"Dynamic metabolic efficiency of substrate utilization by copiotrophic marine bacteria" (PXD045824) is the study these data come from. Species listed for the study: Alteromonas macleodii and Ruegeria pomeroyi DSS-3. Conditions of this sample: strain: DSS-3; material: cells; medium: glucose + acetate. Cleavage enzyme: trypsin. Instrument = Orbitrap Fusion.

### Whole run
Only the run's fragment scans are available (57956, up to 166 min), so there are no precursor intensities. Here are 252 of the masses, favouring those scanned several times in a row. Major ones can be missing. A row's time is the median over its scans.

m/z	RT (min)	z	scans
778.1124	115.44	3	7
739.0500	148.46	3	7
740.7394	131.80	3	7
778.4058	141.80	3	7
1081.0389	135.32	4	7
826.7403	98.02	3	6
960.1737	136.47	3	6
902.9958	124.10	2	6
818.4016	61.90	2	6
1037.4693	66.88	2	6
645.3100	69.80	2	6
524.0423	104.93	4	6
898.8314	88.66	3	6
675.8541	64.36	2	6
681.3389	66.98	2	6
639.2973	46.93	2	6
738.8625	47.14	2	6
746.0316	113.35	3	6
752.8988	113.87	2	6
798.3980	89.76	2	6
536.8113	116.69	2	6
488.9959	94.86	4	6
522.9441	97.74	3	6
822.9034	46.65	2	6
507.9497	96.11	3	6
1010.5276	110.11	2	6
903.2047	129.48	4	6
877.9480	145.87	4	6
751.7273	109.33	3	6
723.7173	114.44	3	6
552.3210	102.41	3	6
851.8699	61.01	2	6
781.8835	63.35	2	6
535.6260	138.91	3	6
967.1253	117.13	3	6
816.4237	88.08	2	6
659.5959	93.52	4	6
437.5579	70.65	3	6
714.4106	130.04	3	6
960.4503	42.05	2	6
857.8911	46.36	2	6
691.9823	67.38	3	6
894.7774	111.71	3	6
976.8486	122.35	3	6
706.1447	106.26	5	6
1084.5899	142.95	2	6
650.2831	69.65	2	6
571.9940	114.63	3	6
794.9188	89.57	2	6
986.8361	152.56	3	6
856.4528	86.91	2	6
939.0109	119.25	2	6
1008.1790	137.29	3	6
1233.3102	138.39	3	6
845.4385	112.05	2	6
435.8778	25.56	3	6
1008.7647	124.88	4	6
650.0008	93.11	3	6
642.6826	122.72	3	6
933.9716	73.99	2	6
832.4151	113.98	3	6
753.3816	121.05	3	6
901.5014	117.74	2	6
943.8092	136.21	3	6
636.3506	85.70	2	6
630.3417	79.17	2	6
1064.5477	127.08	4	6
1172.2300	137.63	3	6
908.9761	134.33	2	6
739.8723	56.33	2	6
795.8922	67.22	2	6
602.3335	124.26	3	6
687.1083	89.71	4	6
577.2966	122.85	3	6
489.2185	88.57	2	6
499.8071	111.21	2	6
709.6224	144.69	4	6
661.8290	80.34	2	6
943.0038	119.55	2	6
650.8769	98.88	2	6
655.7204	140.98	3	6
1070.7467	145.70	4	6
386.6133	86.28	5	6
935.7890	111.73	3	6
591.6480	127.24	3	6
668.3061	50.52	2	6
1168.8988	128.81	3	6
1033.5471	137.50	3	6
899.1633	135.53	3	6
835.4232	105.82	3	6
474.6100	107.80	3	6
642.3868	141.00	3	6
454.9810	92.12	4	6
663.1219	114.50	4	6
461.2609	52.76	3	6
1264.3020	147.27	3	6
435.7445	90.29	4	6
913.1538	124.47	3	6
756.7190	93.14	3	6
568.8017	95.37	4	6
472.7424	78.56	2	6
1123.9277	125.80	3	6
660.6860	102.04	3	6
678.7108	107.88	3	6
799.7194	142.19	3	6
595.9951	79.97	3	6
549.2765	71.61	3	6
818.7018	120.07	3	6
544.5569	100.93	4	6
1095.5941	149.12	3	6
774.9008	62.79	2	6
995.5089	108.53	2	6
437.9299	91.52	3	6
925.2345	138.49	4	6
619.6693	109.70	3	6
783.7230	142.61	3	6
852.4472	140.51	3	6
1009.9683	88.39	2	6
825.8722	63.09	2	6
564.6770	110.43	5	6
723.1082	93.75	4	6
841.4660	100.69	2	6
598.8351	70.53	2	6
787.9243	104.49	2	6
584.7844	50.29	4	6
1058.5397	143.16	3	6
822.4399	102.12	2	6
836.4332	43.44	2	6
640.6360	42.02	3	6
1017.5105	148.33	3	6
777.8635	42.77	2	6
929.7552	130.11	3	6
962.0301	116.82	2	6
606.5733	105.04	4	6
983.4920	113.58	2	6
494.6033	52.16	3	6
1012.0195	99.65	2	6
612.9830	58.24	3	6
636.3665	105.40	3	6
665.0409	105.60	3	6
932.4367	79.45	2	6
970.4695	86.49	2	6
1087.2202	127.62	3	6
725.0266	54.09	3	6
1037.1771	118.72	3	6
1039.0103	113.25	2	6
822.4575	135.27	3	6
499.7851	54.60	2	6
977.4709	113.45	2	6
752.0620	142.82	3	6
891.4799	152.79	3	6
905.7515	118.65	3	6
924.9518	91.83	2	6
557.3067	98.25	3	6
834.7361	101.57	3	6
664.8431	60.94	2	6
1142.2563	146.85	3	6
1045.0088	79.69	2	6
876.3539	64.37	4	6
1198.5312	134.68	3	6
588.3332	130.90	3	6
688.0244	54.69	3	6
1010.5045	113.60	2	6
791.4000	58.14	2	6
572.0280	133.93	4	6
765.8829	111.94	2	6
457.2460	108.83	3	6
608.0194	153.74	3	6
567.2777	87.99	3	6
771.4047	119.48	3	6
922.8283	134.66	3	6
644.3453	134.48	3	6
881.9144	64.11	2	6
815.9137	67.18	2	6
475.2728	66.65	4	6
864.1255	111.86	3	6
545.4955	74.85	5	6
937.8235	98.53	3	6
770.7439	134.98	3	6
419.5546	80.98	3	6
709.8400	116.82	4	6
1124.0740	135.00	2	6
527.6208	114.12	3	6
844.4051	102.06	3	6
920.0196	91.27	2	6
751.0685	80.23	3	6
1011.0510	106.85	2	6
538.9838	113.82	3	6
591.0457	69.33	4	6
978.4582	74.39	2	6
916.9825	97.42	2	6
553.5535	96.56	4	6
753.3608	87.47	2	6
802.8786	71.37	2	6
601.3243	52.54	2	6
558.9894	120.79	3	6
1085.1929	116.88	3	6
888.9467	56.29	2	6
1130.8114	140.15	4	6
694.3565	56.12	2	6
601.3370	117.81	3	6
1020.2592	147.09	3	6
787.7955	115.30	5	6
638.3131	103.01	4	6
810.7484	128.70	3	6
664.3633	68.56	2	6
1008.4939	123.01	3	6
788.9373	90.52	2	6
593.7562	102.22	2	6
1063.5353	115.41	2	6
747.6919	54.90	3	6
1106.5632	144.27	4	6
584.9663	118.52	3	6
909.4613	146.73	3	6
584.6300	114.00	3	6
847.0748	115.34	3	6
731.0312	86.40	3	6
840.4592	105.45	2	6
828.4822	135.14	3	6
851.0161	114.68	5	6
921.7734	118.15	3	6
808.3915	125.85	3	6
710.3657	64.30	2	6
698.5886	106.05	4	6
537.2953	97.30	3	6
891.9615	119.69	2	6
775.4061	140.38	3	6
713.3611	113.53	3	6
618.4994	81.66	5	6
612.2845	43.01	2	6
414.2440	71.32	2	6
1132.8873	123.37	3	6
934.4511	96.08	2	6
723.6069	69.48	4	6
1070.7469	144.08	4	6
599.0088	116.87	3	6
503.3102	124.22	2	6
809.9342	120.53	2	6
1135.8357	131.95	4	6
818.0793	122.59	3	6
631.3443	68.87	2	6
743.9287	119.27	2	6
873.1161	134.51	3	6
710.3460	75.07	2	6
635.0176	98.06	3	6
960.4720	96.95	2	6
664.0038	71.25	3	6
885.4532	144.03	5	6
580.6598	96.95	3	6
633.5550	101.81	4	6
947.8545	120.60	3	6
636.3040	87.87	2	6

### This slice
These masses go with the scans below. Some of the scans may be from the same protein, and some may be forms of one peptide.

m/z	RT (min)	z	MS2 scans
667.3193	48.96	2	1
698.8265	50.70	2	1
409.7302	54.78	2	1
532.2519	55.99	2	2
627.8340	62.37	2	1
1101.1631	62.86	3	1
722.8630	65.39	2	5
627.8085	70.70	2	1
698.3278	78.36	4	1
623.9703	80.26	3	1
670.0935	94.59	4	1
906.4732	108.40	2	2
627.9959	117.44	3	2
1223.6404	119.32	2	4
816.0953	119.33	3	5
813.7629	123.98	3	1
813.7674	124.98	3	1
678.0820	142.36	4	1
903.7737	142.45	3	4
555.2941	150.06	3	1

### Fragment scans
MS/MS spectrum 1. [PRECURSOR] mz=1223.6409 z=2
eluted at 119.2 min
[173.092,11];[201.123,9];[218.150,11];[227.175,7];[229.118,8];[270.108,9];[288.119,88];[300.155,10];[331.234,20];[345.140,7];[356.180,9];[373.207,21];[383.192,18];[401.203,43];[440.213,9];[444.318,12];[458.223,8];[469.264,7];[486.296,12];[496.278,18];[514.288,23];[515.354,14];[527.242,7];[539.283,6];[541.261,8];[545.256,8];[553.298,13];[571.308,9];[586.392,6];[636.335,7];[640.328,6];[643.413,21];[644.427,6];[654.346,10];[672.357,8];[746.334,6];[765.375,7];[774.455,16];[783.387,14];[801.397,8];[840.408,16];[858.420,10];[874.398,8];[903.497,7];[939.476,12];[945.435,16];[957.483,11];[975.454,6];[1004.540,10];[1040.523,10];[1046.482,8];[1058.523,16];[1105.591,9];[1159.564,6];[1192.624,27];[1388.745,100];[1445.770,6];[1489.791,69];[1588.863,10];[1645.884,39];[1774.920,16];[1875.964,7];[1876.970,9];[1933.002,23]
Suggested sequence: TADLLGTEGVTPVSTTEMGAAILAK (confidence 0.99)
Interpreted peaks: 1388.745 is y14 | 288.119 is b3 | 1489.791 is y15 | 401.203 is b4 | 1645.884 is y17 | 1192.624 is y12 | 1933.002 is y20 | 514.288 is b5 | 373.207 is a4 | 643.413 is y7 | 331.234 is y3 | 496.278 is b5-H2O | 383.192 is b4-H2O | 840.408 is b9-H2O | 1774.920 is y18 | 774.455 is y8 | 515.354 is y5 | 783.387 is b8-H2O | 553.298 is b6-H2O | 939.476 is b10-H2O | 486.296 is a5 | 444.318 is y4 | 173.092 is b2 | 218.150 is y2 | 957.483 is b10 | 858.420 is b9 | 654.346 is b7-H2O | 1588.863 is y16 | 1040.523 is b11-H2O | 1004.540 is y10 | 300.155 is int. ADL | 1876.970 is y19 isotope | 270.108 is b3-H2O | 1105.591 is y11 | 571.308 is b6 | 201.123 is y2-NH3 | 229.118 is int. DL | 672.357 is b7 | 801.397 is b8 | 903.497 is y9 | 1875.964 is y19 | 227.175 is int. LL | 345.140 is int. GTEG | 586.392 is y6

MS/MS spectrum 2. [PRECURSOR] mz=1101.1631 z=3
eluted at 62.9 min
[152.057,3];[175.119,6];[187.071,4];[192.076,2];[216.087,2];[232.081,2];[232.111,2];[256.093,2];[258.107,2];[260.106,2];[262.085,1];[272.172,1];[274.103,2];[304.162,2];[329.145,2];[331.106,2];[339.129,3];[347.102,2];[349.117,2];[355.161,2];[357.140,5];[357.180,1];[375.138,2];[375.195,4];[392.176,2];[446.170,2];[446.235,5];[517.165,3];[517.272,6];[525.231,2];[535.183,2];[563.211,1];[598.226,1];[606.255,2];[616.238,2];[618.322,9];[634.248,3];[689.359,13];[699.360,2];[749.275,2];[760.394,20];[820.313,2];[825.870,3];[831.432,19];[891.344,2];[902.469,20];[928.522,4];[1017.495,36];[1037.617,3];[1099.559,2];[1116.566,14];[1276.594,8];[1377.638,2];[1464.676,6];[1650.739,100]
Suggested sequence: unidentified

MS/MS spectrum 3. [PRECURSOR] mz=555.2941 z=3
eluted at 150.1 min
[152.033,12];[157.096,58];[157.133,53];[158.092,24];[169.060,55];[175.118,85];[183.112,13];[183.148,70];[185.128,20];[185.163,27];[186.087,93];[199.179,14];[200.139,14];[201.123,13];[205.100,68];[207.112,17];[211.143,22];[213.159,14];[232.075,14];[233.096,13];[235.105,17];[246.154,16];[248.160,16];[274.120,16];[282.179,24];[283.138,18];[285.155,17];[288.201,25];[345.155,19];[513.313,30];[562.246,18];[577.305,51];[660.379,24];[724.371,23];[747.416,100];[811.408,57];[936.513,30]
Suggested sequence: ANPIAC(+57.02)ILSFAM(+15.99)ALR (confidence 0.99)
Interpreted peaks: 186.087 is b2 | 175.118 is y1 | 811.408 is y7 | 169.060 is b2-NH3 | 577.305 is y5 | 513.313 is y5-CH4SO | 288.201 is y2 | 660.379 is y6-CH4SO | 282.179 is int. PIA | 158.092 is a2 | 724.371 is y6 | 345.155 is int. IAC(+57.02) | 283.138 is b3

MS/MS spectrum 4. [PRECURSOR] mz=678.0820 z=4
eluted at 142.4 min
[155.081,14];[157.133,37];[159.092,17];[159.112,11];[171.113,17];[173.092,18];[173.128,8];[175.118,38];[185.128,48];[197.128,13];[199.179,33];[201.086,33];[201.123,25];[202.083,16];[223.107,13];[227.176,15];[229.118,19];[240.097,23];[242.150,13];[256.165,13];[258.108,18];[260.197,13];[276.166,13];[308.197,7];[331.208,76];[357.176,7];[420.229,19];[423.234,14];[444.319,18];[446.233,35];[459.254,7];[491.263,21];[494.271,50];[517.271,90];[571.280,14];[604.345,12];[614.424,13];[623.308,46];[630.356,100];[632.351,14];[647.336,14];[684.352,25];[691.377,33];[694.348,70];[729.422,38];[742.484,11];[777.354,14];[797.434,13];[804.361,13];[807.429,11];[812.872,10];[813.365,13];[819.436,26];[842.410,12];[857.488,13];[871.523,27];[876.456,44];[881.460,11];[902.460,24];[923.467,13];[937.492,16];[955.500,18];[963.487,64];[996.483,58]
Suggested sequence: YSFDQGAEADRLEAAVEQVLADGVR (confidence 0.90)
Interpreted peaks: 630.356 is y6 | 517.271 is y5 | 331.208 is y3 | 729.422 is y7 | 175.118 is y1 | 446.233 is y4 | 240.097 is int. GAE-H2O | 258.108 is int. GAE | 857.488 is y8 | 242.150 is int. AAV | 223.107 is a2 | 357.176 is int. VEQ
Apparently also in the isolation window: LAAEEGILTGISGGASLAAAMK [z=3] - 185.128 is b2 | 256.165 is b3 | 420.229 is y4 | 491.263 is y5 | 604.345 is y6 | 684.352 is b7 | 691.377 is y7 | 797.434 is b8 | 819.436 is y9 | 876.456 is y10 | 955.500 is b10 | 963.487 is y11

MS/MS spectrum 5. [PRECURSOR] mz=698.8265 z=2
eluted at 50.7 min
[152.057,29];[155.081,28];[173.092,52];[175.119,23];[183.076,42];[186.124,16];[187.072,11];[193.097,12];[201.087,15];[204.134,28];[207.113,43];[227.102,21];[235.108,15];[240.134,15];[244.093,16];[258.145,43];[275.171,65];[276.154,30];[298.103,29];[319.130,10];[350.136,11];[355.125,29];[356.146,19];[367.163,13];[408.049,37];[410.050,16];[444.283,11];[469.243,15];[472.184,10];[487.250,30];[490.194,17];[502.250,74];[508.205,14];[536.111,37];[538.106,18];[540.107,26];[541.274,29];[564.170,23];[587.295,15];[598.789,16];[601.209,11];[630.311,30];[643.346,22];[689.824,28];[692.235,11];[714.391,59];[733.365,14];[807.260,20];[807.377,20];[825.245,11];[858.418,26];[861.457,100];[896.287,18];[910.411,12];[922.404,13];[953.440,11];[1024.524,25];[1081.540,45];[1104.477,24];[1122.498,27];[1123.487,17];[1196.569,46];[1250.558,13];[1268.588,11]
Suggested sequence: EADGYFARPDAGK (confidence 0.99)
Interpreted peaks: 861.457 is y8 | 275.171 is y3 | 714.391 is y7 | 173.092 is a2 | 1196.569 is y11 | 1081.540 is y10 | 258.145 is y3-NH3 | 183.076 is b2-H2O | 487.250 is y5 | 298.103 is b3-H2O | 355.125 is b4-H2O | 541.274 is y10^2 | 689.824 is prec-H2O^2 | 204.134 is y2 | 1122.498 is b10 | 1024.524 is y9 | 1104.477 is b10-H2O | 643.346 is y6 | 244.093 is int. ADG | 598.789 is y11^2 | 186.124 is y2-H2O | 201.087 is b2 | 469.243 is y5-H2O | 1250.558 is b12 | 910.411 is b8 | 187.072 is int. AD

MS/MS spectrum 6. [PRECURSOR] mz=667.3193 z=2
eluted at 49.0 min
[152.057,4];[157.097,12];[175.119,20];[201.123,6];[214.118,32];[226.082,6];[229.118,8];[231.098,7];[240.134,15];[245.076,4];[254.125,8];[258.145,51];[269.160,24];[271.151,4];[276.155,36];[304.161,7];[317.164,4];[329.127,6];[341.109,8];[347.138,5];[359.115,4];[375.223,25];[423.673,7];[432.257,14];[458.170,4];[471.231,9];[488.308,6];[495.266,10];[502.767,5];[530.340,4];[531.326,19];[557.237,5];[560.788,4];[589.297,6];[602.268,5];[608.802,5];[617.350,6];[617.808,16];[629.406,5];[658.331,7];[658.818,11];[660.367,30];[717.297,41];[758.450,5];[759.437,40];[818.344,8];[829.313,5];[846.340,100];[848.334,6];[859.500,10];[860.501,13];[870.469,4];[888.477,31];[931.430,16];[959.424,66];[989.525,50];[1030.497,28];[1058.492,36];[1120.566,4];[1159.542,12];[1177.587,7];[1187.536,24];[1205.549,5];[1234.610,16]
Suggested sequence: NRAEMDEIVEK (confidence 0.90)
Interpreted peaks: 846.340 is b7 | 959.424 is b8 | 258.145 is y2-H2O | 717.297 is b6 | 1058.492 is b9 | 276.155 is y2 | 1030.497 is a9 | 375.223 is y3 | 1187.536 is b10 | 931.430 is a8 | 1159.542 is a10 | 471.231 is b4 | 818.344 is a7 | 229.118 is int. VE | 254.125 is b2-NH3 | 423.673 is b7^2 | 201.123 is int. VE-CO | 617.350 is y5 | 488.308 is y4 | 602.268 is b5 | 829.313 is b7-NH3 | 271.151 is b2 | 245.076 is int. DE
Apparently also in the isolation window: VGGMTEVEVKER [z=2] - 157.097 is b2 | 175.119 is y1 | 214.118 is b3 | 304.161 is y2 | 432.257 is y3 | 531.326 is y4 | 660.367 is y5 | 759.437 is y6 | 888.477 is y7 | 989.525 is y8 | 1120.566 is y9 | 1177.587 is y10 | 1234.610 is y11

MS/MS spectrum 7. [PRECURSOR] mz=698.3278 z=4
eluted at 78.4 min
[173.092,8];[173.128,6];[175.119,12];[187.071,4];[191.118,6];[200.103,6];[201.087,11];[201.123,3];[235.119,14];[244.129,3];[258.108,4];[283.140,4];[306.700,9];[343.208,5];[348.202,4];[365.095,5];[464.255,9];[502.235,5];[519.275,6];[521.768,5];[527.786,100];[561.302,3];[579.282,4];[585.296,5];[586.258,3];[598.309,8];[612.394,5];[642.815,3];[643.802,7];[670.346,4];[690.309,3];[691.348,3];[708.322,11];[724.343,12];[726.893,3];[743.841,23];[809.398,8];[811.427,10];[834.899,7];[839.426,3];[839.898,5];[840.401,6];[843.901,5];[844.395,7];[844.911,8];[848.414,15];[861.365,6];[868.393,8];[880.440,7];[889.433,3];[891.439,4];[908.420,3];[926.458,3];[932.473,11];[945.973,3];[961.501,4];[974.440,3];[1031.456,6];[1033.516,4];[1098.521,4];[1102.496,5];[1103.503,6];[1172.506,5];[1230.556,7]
Suggested sequence: AFETHPNAYAAGIYDDPPSRAEIER (confidence 0.90)
Interpreted peaks: 527.786 is y9^2 | 235.119 is int. HP | 175.119 is y1 | 724.343 is y12^2 | 201.087 is int. AE | 809.398 is y14^2 | 868.393 is b8 | 844.911 is y15^2 | 173.092 is int. AE-CO | 880.440 is y16^2 | 643.802 is y23^4 | 1230.556 is b12 | 519.275 is y9-NH3^2 | 1031.456 is b9 | 191.118 is a2 | 200.103 is int. AAG | 1103.503 is b10 isotope | 840.401 is a8 | 1102.496 is b10 | 585.296 is y10^2 | 283.140 is int. PNA | 586.258 is b5 | 642.815 is y11^2
Apparently also in the isolation window: ADAASKDDSIESIAEEDDAEDLRPAR [z=4] - 187.071 is b2 | 258.108 is b3 | 343.208 is y3 | 612.394 is y5 | 974.440 is b10

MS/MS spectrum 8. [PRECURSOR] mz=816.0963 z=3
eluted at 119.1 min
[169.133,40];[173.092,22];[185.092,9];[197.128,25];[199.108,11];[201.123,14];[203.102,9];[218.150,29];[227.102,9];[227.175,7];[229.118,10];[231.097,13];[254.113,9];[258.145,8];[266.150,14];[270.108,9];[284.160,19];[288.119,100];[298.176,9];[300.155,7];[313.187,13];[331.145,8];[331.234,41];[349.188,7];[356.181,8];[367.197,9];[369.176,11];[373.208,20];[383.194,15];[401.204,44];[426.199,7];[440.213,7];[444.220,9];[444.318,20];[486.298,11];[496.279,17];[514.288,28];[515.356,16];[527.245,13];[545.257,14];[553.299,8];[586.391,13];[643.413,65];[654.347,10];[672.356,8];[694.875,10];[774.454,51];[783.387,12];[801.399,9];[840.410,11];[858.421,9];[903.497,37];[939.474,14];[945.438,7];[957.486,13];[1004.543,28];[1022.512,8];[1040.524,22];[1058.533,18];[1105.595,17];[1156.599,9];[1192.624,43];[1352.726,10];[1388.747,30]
The same neutral mass as scan 1, in a different charge state and at about the same time. Shared peaks include that scan's y6, y7, y8, y9, y10, y11, y12 and y14.
Suggested sequence: TADLLGTEGVTPVSTTEMGAAILAK (confidence 0.99)
Interpreted peaks: 288.119 is b3 | 643.413 is y7 | 774.454 is y8 | 401.204 is b4 | 1192.624 is y12 | 331.234 is y3 | 169.133 is int. PV-CO | 903.497 is y9 | 1388.747 is y14 | 218.150 is y2 | 1004.543 is y10 | 514.288 is b5 | 197.128 is int. PV | 173.092 is b2 | 1040.524 is b11-H2O | 373.208 is a4 | 444.318 is y4 | 284.160 is int. PVS | 1058.533 is b11 | 1105.595 is y11 | 496.279 is b5-H2O | 515.356 is y5 | 383.194 is b4-H2O | 266.150 is int. PVS-H2O | 939.474 is b10-H2O | 201.123 is y2-NH3 | 957.486 is b10 | 313.187 is int. GAAI | 231.097 is int. TE | 586.391 is y6 | 783.387 is b8-H2O | 840.410 is b9-H2O | 199.108 is int. TP | 694.875 is y14^2 | 229.118 is int. DL | 654.347 is b7-H2O | 858.421 is b9 | 298.176 is int. VTP | 801.399 is b8 | 270.108 is b3-H2O | 185.092 is int. TT-H2O | 203.102 is int. TT | 553.299 is y11^2 | 258.145 is int. GVT | 331.145 is int. MGAA | 672.356 is b7 | 227.175 is int. LL | 300.155 is int. ADL

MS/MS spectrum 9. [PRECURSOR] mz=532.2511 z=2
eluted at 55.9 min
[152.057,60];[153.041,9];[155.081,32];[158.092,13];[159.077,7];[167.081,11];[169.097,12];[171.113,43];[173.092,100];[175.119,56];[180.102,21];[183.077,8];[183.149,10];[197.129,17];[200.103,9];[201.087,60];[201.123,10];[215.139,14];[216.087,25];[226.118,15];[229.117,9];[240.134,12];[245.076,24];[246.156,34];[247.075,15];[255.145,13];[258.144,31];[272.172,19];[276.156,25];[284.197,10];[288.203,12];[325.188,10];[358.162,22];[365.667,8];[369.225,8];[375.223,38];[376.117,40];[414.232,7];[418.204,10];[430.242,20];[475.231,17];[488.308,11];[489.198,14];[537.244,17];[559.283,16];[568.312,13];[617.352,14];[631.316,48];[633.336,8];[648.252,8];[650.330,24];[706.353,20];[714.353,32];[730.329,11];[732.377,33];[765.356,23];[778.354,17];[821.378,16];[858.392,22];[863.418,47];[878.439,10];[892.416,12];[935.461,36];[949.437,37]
Against scan 6, this peptide measures about 270.14 Da lighter. Shared peaks include scan 6's y2, y3, y4 and y5.
Suggested sequence: AEMDEIVEK (confidence 0.99)
Interpreted peaks: 173.092 is a2 | 201.087 is b2 | 863.418 is y7 | 376.117 is int. EMD | 375.223 is y3 | 732.377 is y6 | 258.144 is y2-H2O | 276.156 is y2 | 358.162 is int. DEI | 617.352 is y5 | 489.198 is int. MDEI | 488.308 is y4 | 183.077 is b2-H2O
Apparently also in the isolation window: IGADFEASPR [z=2] - 171.113 is b2 | 175.119 is y1 | 272.172 is y2 | 430.242 is y4 | 559.283 is y5 | 706.353 is y6 | 821.378 is y7 | 892.416 is y8 | 949.437 is y9

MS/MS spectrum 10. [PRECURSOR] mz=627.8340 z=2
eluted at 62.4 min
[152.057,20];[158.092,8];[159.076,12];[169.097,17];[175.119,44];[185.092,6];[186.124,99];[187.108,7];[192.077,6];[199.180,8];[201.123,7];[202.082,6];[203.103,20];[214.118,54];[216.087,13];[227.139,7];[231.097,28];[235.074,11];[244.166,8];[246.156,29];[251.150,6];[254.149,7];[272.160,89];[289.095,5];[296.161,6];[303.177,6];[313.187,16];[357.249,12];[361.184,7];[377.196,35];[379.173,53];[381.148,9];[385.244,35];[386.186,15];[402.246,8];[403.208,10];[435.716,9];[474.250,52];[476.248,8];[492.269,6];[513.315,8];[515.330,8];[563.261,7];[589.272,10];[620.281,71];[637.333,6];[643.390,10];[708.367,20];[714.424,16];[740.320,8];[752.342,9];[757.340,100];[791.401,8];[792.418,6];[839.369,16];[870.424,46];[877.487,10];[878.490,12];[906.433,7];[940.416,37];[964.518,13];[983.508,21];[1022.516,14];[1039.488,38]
Suggested sequence: TGILIHGADAMR (confidence 0.99)
Interpreted peaks: 757.340 is y7 | 272.160 is b3 | 620.281 is y6 | 379.173 is y7^2 | 870.424 is y8 | 175.119 is y1 | 385.244 is b4 | 377.196 is y3 | 983.508 is y9 | 357.249 is a4 | 159.076 is b2 | 435.716 is y8^2 | 381.148 is int. HGAD | 244.166 is a3 | 158.092 is y1-NH3 | 740.320 is y7-NH3 | 254.149 is b3-H2O | 563.261 is y5 | 251.150 is int. IH
Apparently also in the isolation window: AGC(+57.02)SYAQLVQR [z=2] - 289.095 is b3 | 303.177 is y2 | 402.246 is y3 | 515.330 is y4 | 643.390 is y5 | 714.424 is y6 | 877.487 is y7 | 964.518 is y8

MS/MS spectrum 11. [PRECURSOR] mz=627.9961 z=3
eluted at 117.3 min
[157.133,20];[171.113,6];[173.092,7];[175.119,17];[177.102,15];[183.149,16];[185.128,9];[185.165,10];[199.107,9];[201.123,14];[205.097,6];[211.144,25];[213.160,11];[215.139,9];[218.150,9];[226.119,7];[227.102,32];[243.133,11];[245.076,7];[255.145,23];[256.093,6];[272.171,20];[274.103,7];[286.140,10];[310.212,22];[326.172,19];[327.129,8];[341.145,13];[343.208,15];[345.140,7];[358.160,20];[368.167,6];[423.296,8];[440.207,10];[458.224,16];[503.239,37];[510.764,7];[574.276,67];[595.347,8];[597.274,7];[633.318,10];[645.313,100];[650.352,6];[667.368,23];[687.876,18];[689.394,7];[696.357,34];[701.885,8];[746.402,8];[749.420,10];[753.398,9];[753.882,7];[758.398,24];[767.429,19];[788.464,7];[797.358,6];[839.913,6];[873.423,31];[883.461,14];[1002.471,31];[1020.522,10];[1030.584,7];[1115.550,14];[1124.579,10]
Suggested sequence: LGDTAPLVLEDIAAC(+57.02)APR (confidence 0.99)
Interpreted peaks: 645.313 is y6 | 574.276 is y5 | 503.239 is y4 | 873.423 is y8 | 1002.471 is y9 | 211.144 is int. PL | 758.398 is y7 | 255.145 is y2-NH3 | 667.368 is int. PLVLED | 310.212 is int. PLV | 157.133 is int. IA-CO | 272.171 is y2 | 358.160 is int. LED | 767.429 is b8 | 175.119 is y1 | 458.224 is b5 | 183.149 is int. PL-CO | 343.208 is y3 | 1115.550 is y10 | 243.133 is int. LE | 213.160 is int. LV | 749.420 is b8-H2O | 1124.579 is b11 | 185.165 is int. LV-CO | 286.140 is b3 | 185.128 is int. IA | 215.139 is int. LE-CO | 423.296 is int. PLVL | 345.140 is int. GDTA | 274.103 is int. GDT | 173.092 is int. TA | 245.076 is int. ED | 650.352 is b7-H2O | 256.093 is int. GDT-H2O | 171.113 is b2

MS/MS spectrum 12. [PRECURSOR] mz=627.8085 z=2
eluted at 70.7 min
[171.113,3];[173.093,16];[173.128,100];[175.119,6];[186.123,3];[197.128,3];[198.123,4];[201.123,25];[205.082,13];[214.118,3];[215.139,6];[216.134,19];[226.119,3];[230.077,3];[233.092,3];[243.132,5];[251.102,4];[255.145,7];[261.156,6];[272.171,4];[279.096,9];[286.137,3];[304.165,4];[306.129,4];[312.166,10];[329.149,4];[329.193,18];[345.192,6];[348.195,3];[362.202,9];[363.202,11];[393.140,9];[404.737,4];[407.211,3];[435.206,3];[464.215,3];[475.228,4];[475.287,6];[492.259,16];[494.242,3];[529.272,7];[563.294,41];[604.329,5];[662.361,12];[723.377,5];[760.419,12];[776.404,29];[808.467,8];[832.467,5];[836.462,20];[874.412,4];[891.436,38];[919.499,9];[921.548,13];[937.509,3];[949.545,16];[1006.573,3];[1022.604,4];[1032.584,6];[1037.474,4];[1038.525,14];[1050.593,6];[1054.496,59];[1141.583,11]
Suggested sequence: SIYDNVAYGPR (confidence 0.99)
Interpreted peaks: 173.128 is a2 | 1054.496 is y9 | 563.294 is y5 | 891.436 is y8 | 776.404 is y7 | 201.123 is b2 | 329.193 is y3 | 492.259 is y4 | 662.361 is y6 | 312.166 is y3-NH3 | 393.140 is int. YDN | 279.096 is int. YD | 255.145 is y2-NH3 | 175.119 is y1 | 251.102 is int. YD-CO | 874.412 is y8-NH3 | 475.228 is y4-NH3 | 1037.474 is y9-NH3 | 272.171 is y2 | 186.123 is int. NV-CO | 230.077 is int. DN | 171.113 is int. VA | 214.118 is int. NV
Apparently also in the isolation window: ISGDRPPLLTAD [z=2] - 205.082 is y2 | 306.129 is y3 | 529.272 is b5 | 723.377 is b7 | 836.462 is b8 | 949.545 is b9 | 1050.593 is b10 | 1141.583 is y11

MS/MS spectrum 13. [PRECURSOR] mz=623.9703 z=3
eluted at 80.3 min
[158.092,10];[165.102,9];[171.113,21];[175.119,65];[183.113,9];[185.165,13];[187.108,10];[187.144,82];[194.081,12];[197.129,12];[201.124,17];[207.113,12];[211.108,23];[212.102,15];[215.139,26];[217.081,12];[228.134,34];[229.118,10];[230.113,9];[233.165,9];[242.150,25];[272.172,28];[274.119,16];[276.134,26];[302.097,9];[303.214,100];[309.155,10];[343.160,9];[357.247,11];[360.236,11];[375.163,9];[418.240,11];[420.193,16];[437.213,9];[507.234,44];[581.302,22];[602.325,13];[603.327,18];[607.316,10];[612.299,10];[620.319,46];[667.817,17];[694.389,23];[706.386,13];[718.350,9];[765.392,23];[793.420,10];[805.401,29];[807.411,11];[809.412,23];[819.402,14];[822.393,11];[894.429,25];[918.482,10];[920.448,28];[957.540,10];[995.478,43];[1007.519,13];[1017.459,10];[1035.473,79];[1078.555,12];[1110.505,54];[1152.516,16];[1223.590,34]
Suggested sequence: VQGSFQLDGEDIYDKR (confidence 0.99)
Interpreted peaks: 303.214 is y2 | 175.119 is y1 | 1110.505 is y9 | 995.478 is y8 | 228.134 is b2 | 1223.590 is y10 | 920.448 is y7-H2O | 694.389 is y5 | 211.108 is b2-NH3 | 809.412 is y6 | 581.302 is y4 | 667.817 is y11-NH3^2 | 418.240 is y3 | 612.299 is y10^2 | 158.092 is y1-NH3 | 302.097 is int. DGE

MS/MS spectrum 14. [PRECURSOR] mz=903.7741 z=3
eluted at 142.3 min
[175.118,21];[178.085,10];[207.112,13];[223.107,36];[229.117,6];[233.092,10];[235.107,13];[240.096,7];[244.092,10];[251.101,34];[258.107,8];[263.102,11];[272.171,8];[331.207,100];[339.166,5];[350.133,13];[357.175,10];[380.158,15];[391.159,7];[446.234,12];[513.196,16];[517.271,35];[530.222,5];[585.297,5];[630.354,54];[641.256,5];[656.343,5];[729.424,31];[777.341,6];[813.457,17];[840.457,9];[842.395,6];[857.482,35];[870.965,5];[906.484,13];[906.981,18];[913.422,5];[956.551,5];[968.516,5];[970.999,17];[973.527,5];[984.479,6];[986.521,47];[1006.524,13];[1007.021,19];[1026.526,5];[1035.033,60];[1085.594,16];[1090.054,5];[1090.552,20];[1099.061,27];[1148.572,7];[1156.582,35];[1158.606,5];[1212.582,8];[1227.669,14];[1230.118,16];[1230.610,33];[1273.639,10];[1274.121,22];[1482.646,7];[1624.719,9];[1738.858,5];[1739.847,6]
The same neutral mass as scan 4, at another charge and at about the same time. The peaks in common include that scan's y1, y3, y4, y5, y6, y7 and y8.
Suggested sequence: YSFDQGAEADRLEAAVEQVLADGVR (confidence 0.99)
Interpreted peaks: 331.207 is y3 | 1035.033 is y20^2 | 630.354 is y6 | 986.521 is y9 | 223.107 is a2 | 517.271 is y5 | 1156.582 is y22^2 | 857.482 is y8 | 251.101 is b2 | 1230.610 is y23^2 isotope | 729.424 is y7 | 1099.061 is y21^2 | 175.118 is y1 | 1090.552 is y21-NH3^2 | 1007.021 is y19^2 isotope | 906.981 is y17^2 isotope | 813.457 is y15^2 | 970.999 is y18^2 | 1085.594 is y10 | 1230.118 is y23^2 | 513.196 is b4 | 380.158 is b3-H2O | 1227.669 is y12 | 235.107 is int. SF | 906.484 is y17^2 | 1006.524 is y19^2 | 350.133 is int. SFD | 207.112 is int. SF-CO | 446.234 is y4 | 263.102 is int. FD | 233.092 is b2-H2O | 1273.639 is y24^2 | 357.175 is int. VEQ | 244.092 is int. DQ | 840.457 is y8-NH3 | 1624.719 is b15 | 258.107 is int. EQ | 391.159 is int. FDQ | 240.096 is int. EQ-H2O | 1482.646 is b13 | 777.341 is b14^2 | 229.117 is int. VE | 870.965 is y16^2 | 1026.526 is y20-NH3^2 | 968.516 is y9-H2O | 1090.054 is y21-H2O^2 | 339.166 is int. VEQ-H2O | 641.256 is b5

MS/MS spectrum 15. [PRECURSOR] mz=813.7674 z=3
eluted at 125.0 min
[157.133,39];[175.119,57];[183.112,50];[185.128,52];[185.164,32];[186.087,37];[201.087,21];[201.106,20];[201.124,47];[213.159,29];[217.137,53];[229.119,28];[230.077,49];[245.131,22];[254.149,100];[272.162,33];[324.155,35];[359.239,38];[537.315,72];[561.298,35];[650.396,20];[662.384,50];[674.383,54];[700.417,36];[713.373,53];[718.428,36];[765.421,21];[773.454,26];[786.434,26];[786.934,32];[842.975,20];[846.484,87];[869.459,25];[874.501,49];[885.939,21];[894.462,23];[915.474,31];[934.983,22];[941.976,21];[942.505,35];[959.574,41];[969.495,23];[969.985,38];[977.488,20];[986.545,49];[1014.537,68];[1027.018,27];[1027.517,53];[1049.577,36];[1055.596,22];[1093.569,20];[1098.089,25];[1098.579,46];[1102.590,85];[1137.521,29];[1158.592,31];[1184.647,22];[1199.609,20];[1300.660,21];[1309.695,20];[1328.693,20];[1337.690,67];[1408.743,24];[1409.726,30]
Suggested sequence: MLSAAGIRDVPPEPMTVLSDLAR (confidence 0.90)
Interpreted peaks: 254.149 is int. LSA-H2O | 1102.590 is y10 | 1014.537 is b10 | 1337.690 is b13 | 175.119 is y1 | 674.383 is y6 | 217.137 is a2 | 713.373 is y13^2 | 986.545 is a10 | 874.501 is y8 | 359.239 is y3 | 324.155 is int. PPE | 561.298 is y5 | 272.162 is int. LSA | 915.474 is b9 | 773.454 is y7 | 1098.089 is y21^2 | 245.131 is b2 | 1328.693 is y12 | 1309.695 is a13 | 1093.569 is b11-H2O

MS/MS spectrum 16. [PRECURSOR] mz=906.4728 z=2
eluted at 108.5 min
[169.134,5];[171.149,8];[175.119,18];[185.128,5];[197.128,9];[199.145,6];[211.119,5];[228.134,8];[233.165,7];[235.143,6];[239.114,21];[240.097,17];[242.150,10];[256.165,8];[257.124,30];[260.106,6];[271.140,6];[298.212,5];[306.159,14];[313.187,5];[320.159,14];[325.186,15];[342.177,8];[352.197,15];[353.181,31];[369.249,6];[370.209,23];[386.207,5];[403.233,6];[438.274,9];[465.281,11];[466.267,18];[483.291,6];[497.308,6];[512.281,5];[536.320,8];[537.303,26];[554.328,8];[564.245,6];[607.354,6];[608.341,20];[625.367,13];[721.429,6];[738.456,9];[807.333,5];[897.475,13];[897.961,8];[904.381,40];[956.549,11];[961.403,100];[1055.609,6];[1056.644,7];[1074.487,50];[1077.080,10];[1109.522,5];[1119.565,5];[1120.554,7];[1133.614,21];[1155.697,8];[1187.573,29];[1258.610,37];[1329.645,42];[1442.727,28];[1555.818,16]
Suggested sequence: QQIIAALLGPGGEEEMR (confidence 0.65) or QQIIAALIGPGGEEEMR (confidence 0.35)
Interpreted peaks (best match): 961.403 is y9 | 1074.487 is y10 | 1329.645 is y13 | 904.381 is y8 | 1258.610 is y12 | 353.181 is b3-NH3 | 257.124 is b2 | 1187.573 is y11 | 1442.727 is y14 | 537.303 is b5-NH3 | 370.209 is b3 | 239.114 is b2-H2O | 608.341 is b6-NH3 | 466.267 is b4-NH3 | 175.119 is y1 | 240.097 is b2-NH3 | 1555.818 is y15 | 352.197 is b3-H2O | 325.186 is int. LGPG | 306.159 is y2 | 625.367 is b6 | 465.281 is b4-H2O | 242.150 is int. QI | 738.456 is b7 | 897.961 is prec-NH3^2 | 256.165 is int. IAA | 536.320 is b5-H2O | 554.328 is b5 | 483.291 is b4 | 607.354 is b6-H2O | 369.249 is int. IIAA | 721.429 is b7-NH3 | 564.245 is y4 | 185.128 is int. IA | 298.212 is int. IIA | 807.333 is y7

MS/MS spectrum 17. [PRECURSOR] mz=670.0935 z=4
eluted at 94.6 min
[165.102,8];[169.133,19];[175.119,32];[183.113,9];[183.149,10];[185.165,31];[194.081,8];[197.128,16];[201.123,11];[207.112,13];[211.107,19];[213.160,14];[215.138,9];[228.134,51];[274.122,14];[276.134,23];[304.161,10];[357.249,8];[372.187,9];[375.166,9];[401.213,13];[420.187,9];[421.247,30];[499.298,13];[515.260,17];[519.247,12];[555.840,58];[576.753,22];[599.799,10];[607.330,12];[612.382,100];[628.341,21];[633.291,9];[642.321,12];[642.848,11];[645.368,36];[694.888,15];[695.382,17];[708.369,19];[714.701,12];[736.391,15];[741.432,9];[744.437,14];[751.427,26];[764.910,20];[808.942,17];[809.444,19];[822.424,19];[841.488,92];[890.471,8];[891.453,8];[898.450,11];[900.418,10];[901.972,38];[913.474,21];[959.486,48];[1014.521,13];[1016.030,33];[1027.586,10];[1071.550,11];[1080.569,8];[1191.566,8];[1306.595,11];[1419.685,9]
Against scan 13, this peptide measures about 807.46 Da heavier. The peaks in common include scan 13's b2 and y1. Shifted by that mass, divided by the ion's charge: that scan's y10^2 to 1016.030 (y17^2 here).
Suggested sequence: VQGSFQLDGEDIYDKRVDPVQLR (confidence 0.99)
Interpreted peaks: 612.382 is y5 | 555.840 is y9^2 | 228.134 is b2 | 959.486 is y16^2 | 901.972 is y15^2 | 1016.030 is y17^2 | 175.119 is y1 | 751.427 is y12^2 | 211.107 is b2-NH3 | 809.444 is y7-NH3 | 808.942 is y13^2 | 694.888 is y11^2 | 499.298 is int. DKRV | 1071.550 is y18-NH3^2 | 420.187 is int. QGSF | 372.187 is b4

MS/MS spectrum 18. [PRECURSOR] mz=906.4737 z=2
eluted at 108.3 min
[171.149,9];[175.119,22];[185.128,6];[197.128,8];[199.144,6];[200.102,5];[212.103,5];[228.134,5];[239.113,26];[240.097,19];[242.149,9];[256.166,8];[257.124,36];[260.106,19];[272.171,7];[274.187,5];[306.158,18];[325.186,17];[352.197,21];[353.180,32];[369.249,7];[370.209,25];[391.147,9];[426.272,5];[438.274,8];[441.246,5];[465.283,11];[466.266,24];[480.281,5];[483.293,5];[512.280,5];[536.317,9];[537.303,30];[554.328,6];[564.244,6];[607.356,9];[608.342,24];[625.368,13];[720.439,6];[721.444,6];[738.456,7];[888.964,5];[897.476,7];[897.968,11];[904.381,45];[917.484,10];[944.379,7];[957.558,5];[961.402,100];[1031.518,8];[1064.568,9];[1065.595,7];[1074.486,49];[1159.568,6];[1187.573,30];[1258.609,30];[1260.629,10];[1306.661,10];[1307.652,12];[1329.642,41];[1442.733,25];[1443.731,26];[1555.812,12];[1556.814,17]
Suggested sequence: QQIIAALLGPGGEEEMR (confidence 0.65) or QQIIAALIGPGGEEEMR (confidence 0.35)
Interpreted peaks (best match): 961.402 is y9 | 1074.486 is y10 | 904.381 is y8 | 1329.642 is y13 | 257.124 is b2 | 353.180 is b3-NH3 | 1258.609 is y12 | 537.303 is b5-NH3 | 1187.573 is y11 | 1443.731 is y14 isotope | 239.113 is b2-H2O | 1442.733 is y14 | 370.209 is b3 | 466.266 is b4-NH3 | 608.342 is b6-NH3 | 175.119 is y1 | 352.197 is b3-H2O | 240.097 is b2-NH3 | 306.158 is y2 | 325.186 is int. LGPG | 1556.814 is y15 isotope | 625.368 is b6 | 1555.812 is y15 | 465.283 is b4-H2O | 607.356 is b6-H2O | 536.317 is b5-H2O | 242.149 is int. QI | 256.166 is int. IAA | 738.456 is b7 | 369.249 is int. IIAA | 944.379 is y9-NH3 | 185.128 is int. IA | 720.439 is b7-H2O | 554.328 is b5 | 564.244 is y4 | 212.103 is int. GPG | 483.293 is b4 | 426.272 is int. QIIA

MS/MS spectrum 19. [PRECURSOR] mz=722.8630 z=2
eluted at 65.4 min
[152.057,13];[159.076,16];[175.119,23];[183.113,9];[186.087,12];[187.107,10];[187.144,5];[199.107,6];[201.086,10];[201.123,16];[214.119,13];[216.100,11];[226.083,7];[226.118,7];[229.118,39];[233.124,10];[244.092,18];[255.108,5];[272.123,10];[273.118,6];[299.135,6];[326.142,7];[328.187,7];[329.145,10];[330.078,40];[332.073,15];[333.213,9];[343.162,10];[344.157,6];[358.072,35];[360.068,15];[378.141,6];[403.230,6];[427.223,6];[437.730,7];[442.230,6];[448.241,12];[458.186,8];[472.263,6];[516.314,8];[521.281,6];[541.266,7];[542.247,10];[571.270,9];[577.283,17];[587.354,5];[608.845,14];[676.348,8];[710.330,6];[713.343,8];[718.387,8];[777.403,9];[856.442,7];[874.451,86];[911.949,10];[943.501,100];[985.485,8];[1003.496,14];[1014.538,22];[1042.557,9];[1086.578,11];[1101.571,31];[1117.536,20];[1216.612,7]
Suggested sequence: SAGQSAPQMALVER (confidence 0.99)
Interpreted peaks: 943.501 is y8 | 1101.571 is y10 | 175.119 is y1 | 1014.538 is y9 | 159.076 is b2 | 216.100 is b3 | 516.314 is y4 | 718.387 is y6 | 326.142 is b4-H2O | 344.157 is b4 | 403.230 is y3 | 273.118 is int. GQS | 255.108 is int. GQS-H2O | 587.354 is y5
Apparently also in the isolation window: IDVNEPTVEDSVK [z=2] - 229.118 is b2 | 328.187 is b3 | 333.213 is y3 | 442.230 is b4 | 448.241 is y4 | 571.270 is b5 | 577.283 is y5 | 676.348 is y6 | 777.403 is y7 | 874.451 is y8 | 1003.496 is y9 | 1117.536 is y10 | 1216.612 is y11

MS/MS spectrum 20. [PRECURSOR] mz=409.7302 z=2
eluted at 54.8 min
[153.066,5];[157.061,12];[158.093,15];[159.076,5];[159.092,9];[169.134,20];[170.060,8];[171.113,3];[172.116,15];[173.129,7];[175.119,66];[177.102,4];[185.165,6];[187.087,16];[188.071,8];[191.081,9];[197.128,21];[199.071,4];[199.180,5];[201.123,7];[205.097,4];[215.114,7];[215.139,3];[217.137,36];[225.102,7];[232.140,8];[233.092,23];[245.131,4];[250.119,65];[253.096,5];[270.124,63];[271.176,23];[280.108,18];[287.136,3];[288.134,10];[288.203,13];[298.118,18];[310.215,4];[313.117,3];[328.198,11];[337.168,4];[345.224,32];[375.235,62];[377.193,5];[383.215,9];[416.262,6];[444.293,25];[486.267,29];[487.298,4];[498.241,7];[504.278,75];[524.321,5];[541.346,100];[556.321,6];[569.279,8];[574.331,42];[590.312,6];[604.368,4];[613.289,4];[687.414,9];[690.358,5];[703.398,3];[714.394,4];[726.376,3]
Suggested sequence: MLSAAGIR (confidence 0.99)
Interpreted peaks: 175.119 is y1 | 574.331 is y6 | 217.137 is a2 | 345.224 is y3 | 271.176 is y2-NH3 | 158.093 is y1-NH3 | 288.203 is y2 | 328.198 is y3-NH3 | 687.414 is y7 | 556.321 is y6-H2O | 416.262 is y4 | 245.131 is b2 | 487.298 is y5 | 287.136 is int. SAAG

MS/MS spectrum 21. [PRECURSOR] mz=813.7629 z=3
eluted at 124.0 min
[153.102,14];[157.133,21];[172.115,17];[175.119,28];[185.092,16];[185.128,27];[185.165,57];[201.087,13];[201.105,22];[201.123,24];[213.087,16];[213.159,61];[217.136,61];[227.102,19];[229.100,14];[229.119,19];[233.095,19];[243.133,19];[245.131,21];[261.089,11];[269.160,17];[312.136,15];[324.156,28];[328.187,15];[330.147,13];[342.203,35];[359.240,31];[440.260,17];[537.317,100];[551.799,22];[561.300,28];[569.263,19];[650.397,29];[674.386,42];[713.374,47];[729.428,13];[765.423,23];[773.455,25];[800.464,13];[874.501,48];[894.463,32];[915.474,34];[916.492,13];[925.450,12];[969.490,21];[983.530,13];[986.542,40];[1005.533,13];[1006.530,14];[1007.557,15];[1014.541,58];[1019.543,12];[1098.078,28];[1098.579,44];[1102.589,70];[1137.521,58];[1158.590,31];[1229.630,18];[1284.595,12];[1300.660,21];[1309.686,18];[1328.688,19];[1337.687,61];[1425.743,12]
The same precursor as scan 15. The peaks in common include scan 15's y5, y6, y7, y8, y10, y12, y13^2 and y21^2.
Suggested sequence: MLSAAGIRDVPPEPMTVLSDLAR (confidence 0.99)
Interpreted peaks: 1102.589 is y10 | 217.136 is a2 | 1337.687 is b13 | 1014.541 is b10 | 874.501 is y8 | 713.374 is y13^2 | 1098.579 is y21^2 isotope | 674.386 is y6 | 986.542 is a10 | 915.474 is b9 | 359.240 is y3 | 1098.078 is y21^2 | 561.300 is y5 | 324.156 is int. PPE | 175.119 is y1 | 773.455 is y7 | 551.799 is y10^2 | 245.131 is b2 | 1328.688 is y12 | 1309.686 is a13 | 312.136 is int. PMT-H2O | 1006.530 is y9 isotope | 1005.533 is y9 | 983.530 is y18^2 | 330.147 is int. PMT | 1425.743 is y13

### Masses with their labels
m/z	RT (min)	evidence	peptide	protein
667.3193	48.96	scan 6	NRAEMDEIVEK	pstB
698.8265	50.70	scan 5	EADGYFARPDAGK	DNA-directed DNA polymerase (Q5LMX8)
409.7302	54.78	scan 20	MLSAAGIR	DNA-directed DNA polymerase (Q5LMX8)
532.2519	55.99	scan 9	AEMDEIVEK	pstB
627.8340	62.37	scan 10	TGILIHGADAMR	DNA-directed DNA polymerase (Q5LMX8)
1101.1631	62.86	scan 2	unassigned	-
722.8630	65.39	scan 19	SAGQSAPQMALVER	DNA-directed DNA polymerase (Q5LMX8)
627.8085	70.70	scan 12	SIYDNVAYGPR	pstB
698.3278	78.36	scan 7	AFETHPNAYAAGIYDDPPSRAEIER	DNA-directed DNA polymerase (Q5LMX8)
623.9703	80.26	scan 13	VQGSFQLDGEDIYDKR	pstB
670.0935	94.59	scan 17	VQGSFQLDGEDIYDKRVDPVQLR	pstB
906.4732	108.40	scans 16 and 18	QQIIAALLGPGGEEEMR (I or L uncertain)	DNA-directed DNA polymerase (Q5LMX8)
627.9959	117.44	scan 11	LGDTAPLVLEDIAAC(+57.02)APR	DNA-directed DNA polymerase (Q5LMX8)
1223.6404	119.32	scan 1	TADLLGTEGVTPVSTTEMGAAILAK	leuB
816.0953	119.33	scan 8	TADLLGTEGVTPVSTTEMGAAILAK	leuB
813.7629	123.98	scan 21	MLSAAGIRDVPPEPMTVLSDLAR	DNA-directed DNA polymerase (Q5LMX8)
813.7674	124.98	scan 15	MLSAAGIRDVPPEPMTVLSDLAR	DNA-directed DNA polymerase (Q5LMX8)
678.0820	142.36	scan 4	YSFDQGAEADRLEAAVEQVLADGVR	leuB
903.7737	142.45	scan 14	YSFDQGAEADRLEAAVEQVLADGVR	leuB
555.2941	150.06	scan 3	ANPIAC(+57.02)ILSFAM(+15.99)ALR	leuB

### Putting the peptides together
- Scans 1, 3, 4, 8 and 14: 3 peptides of 3-isopropylmalate dehydrogenase (leuB, Q5LWZ5). These scans cover residues 298-362 of its 367 residues.
- Scans 5, 7, 10, 11, 15, 16, 18, 19, 20 and 21: 8 peptides of DNA-directed DNA polymerase (SPO3434, Q5LMX8). These scans cover residues 7-31, 37-53, 128-175, 194-211 and 317-330 of its 342 residues.
- Scans 6, 9, 12, 13 and 17: 5 peptides of Phosphate import ATP-binding protein PstB (pstB, Q5LS19). These scans cover residues 75-97, 113-123 and 130-140 of its 265 residues.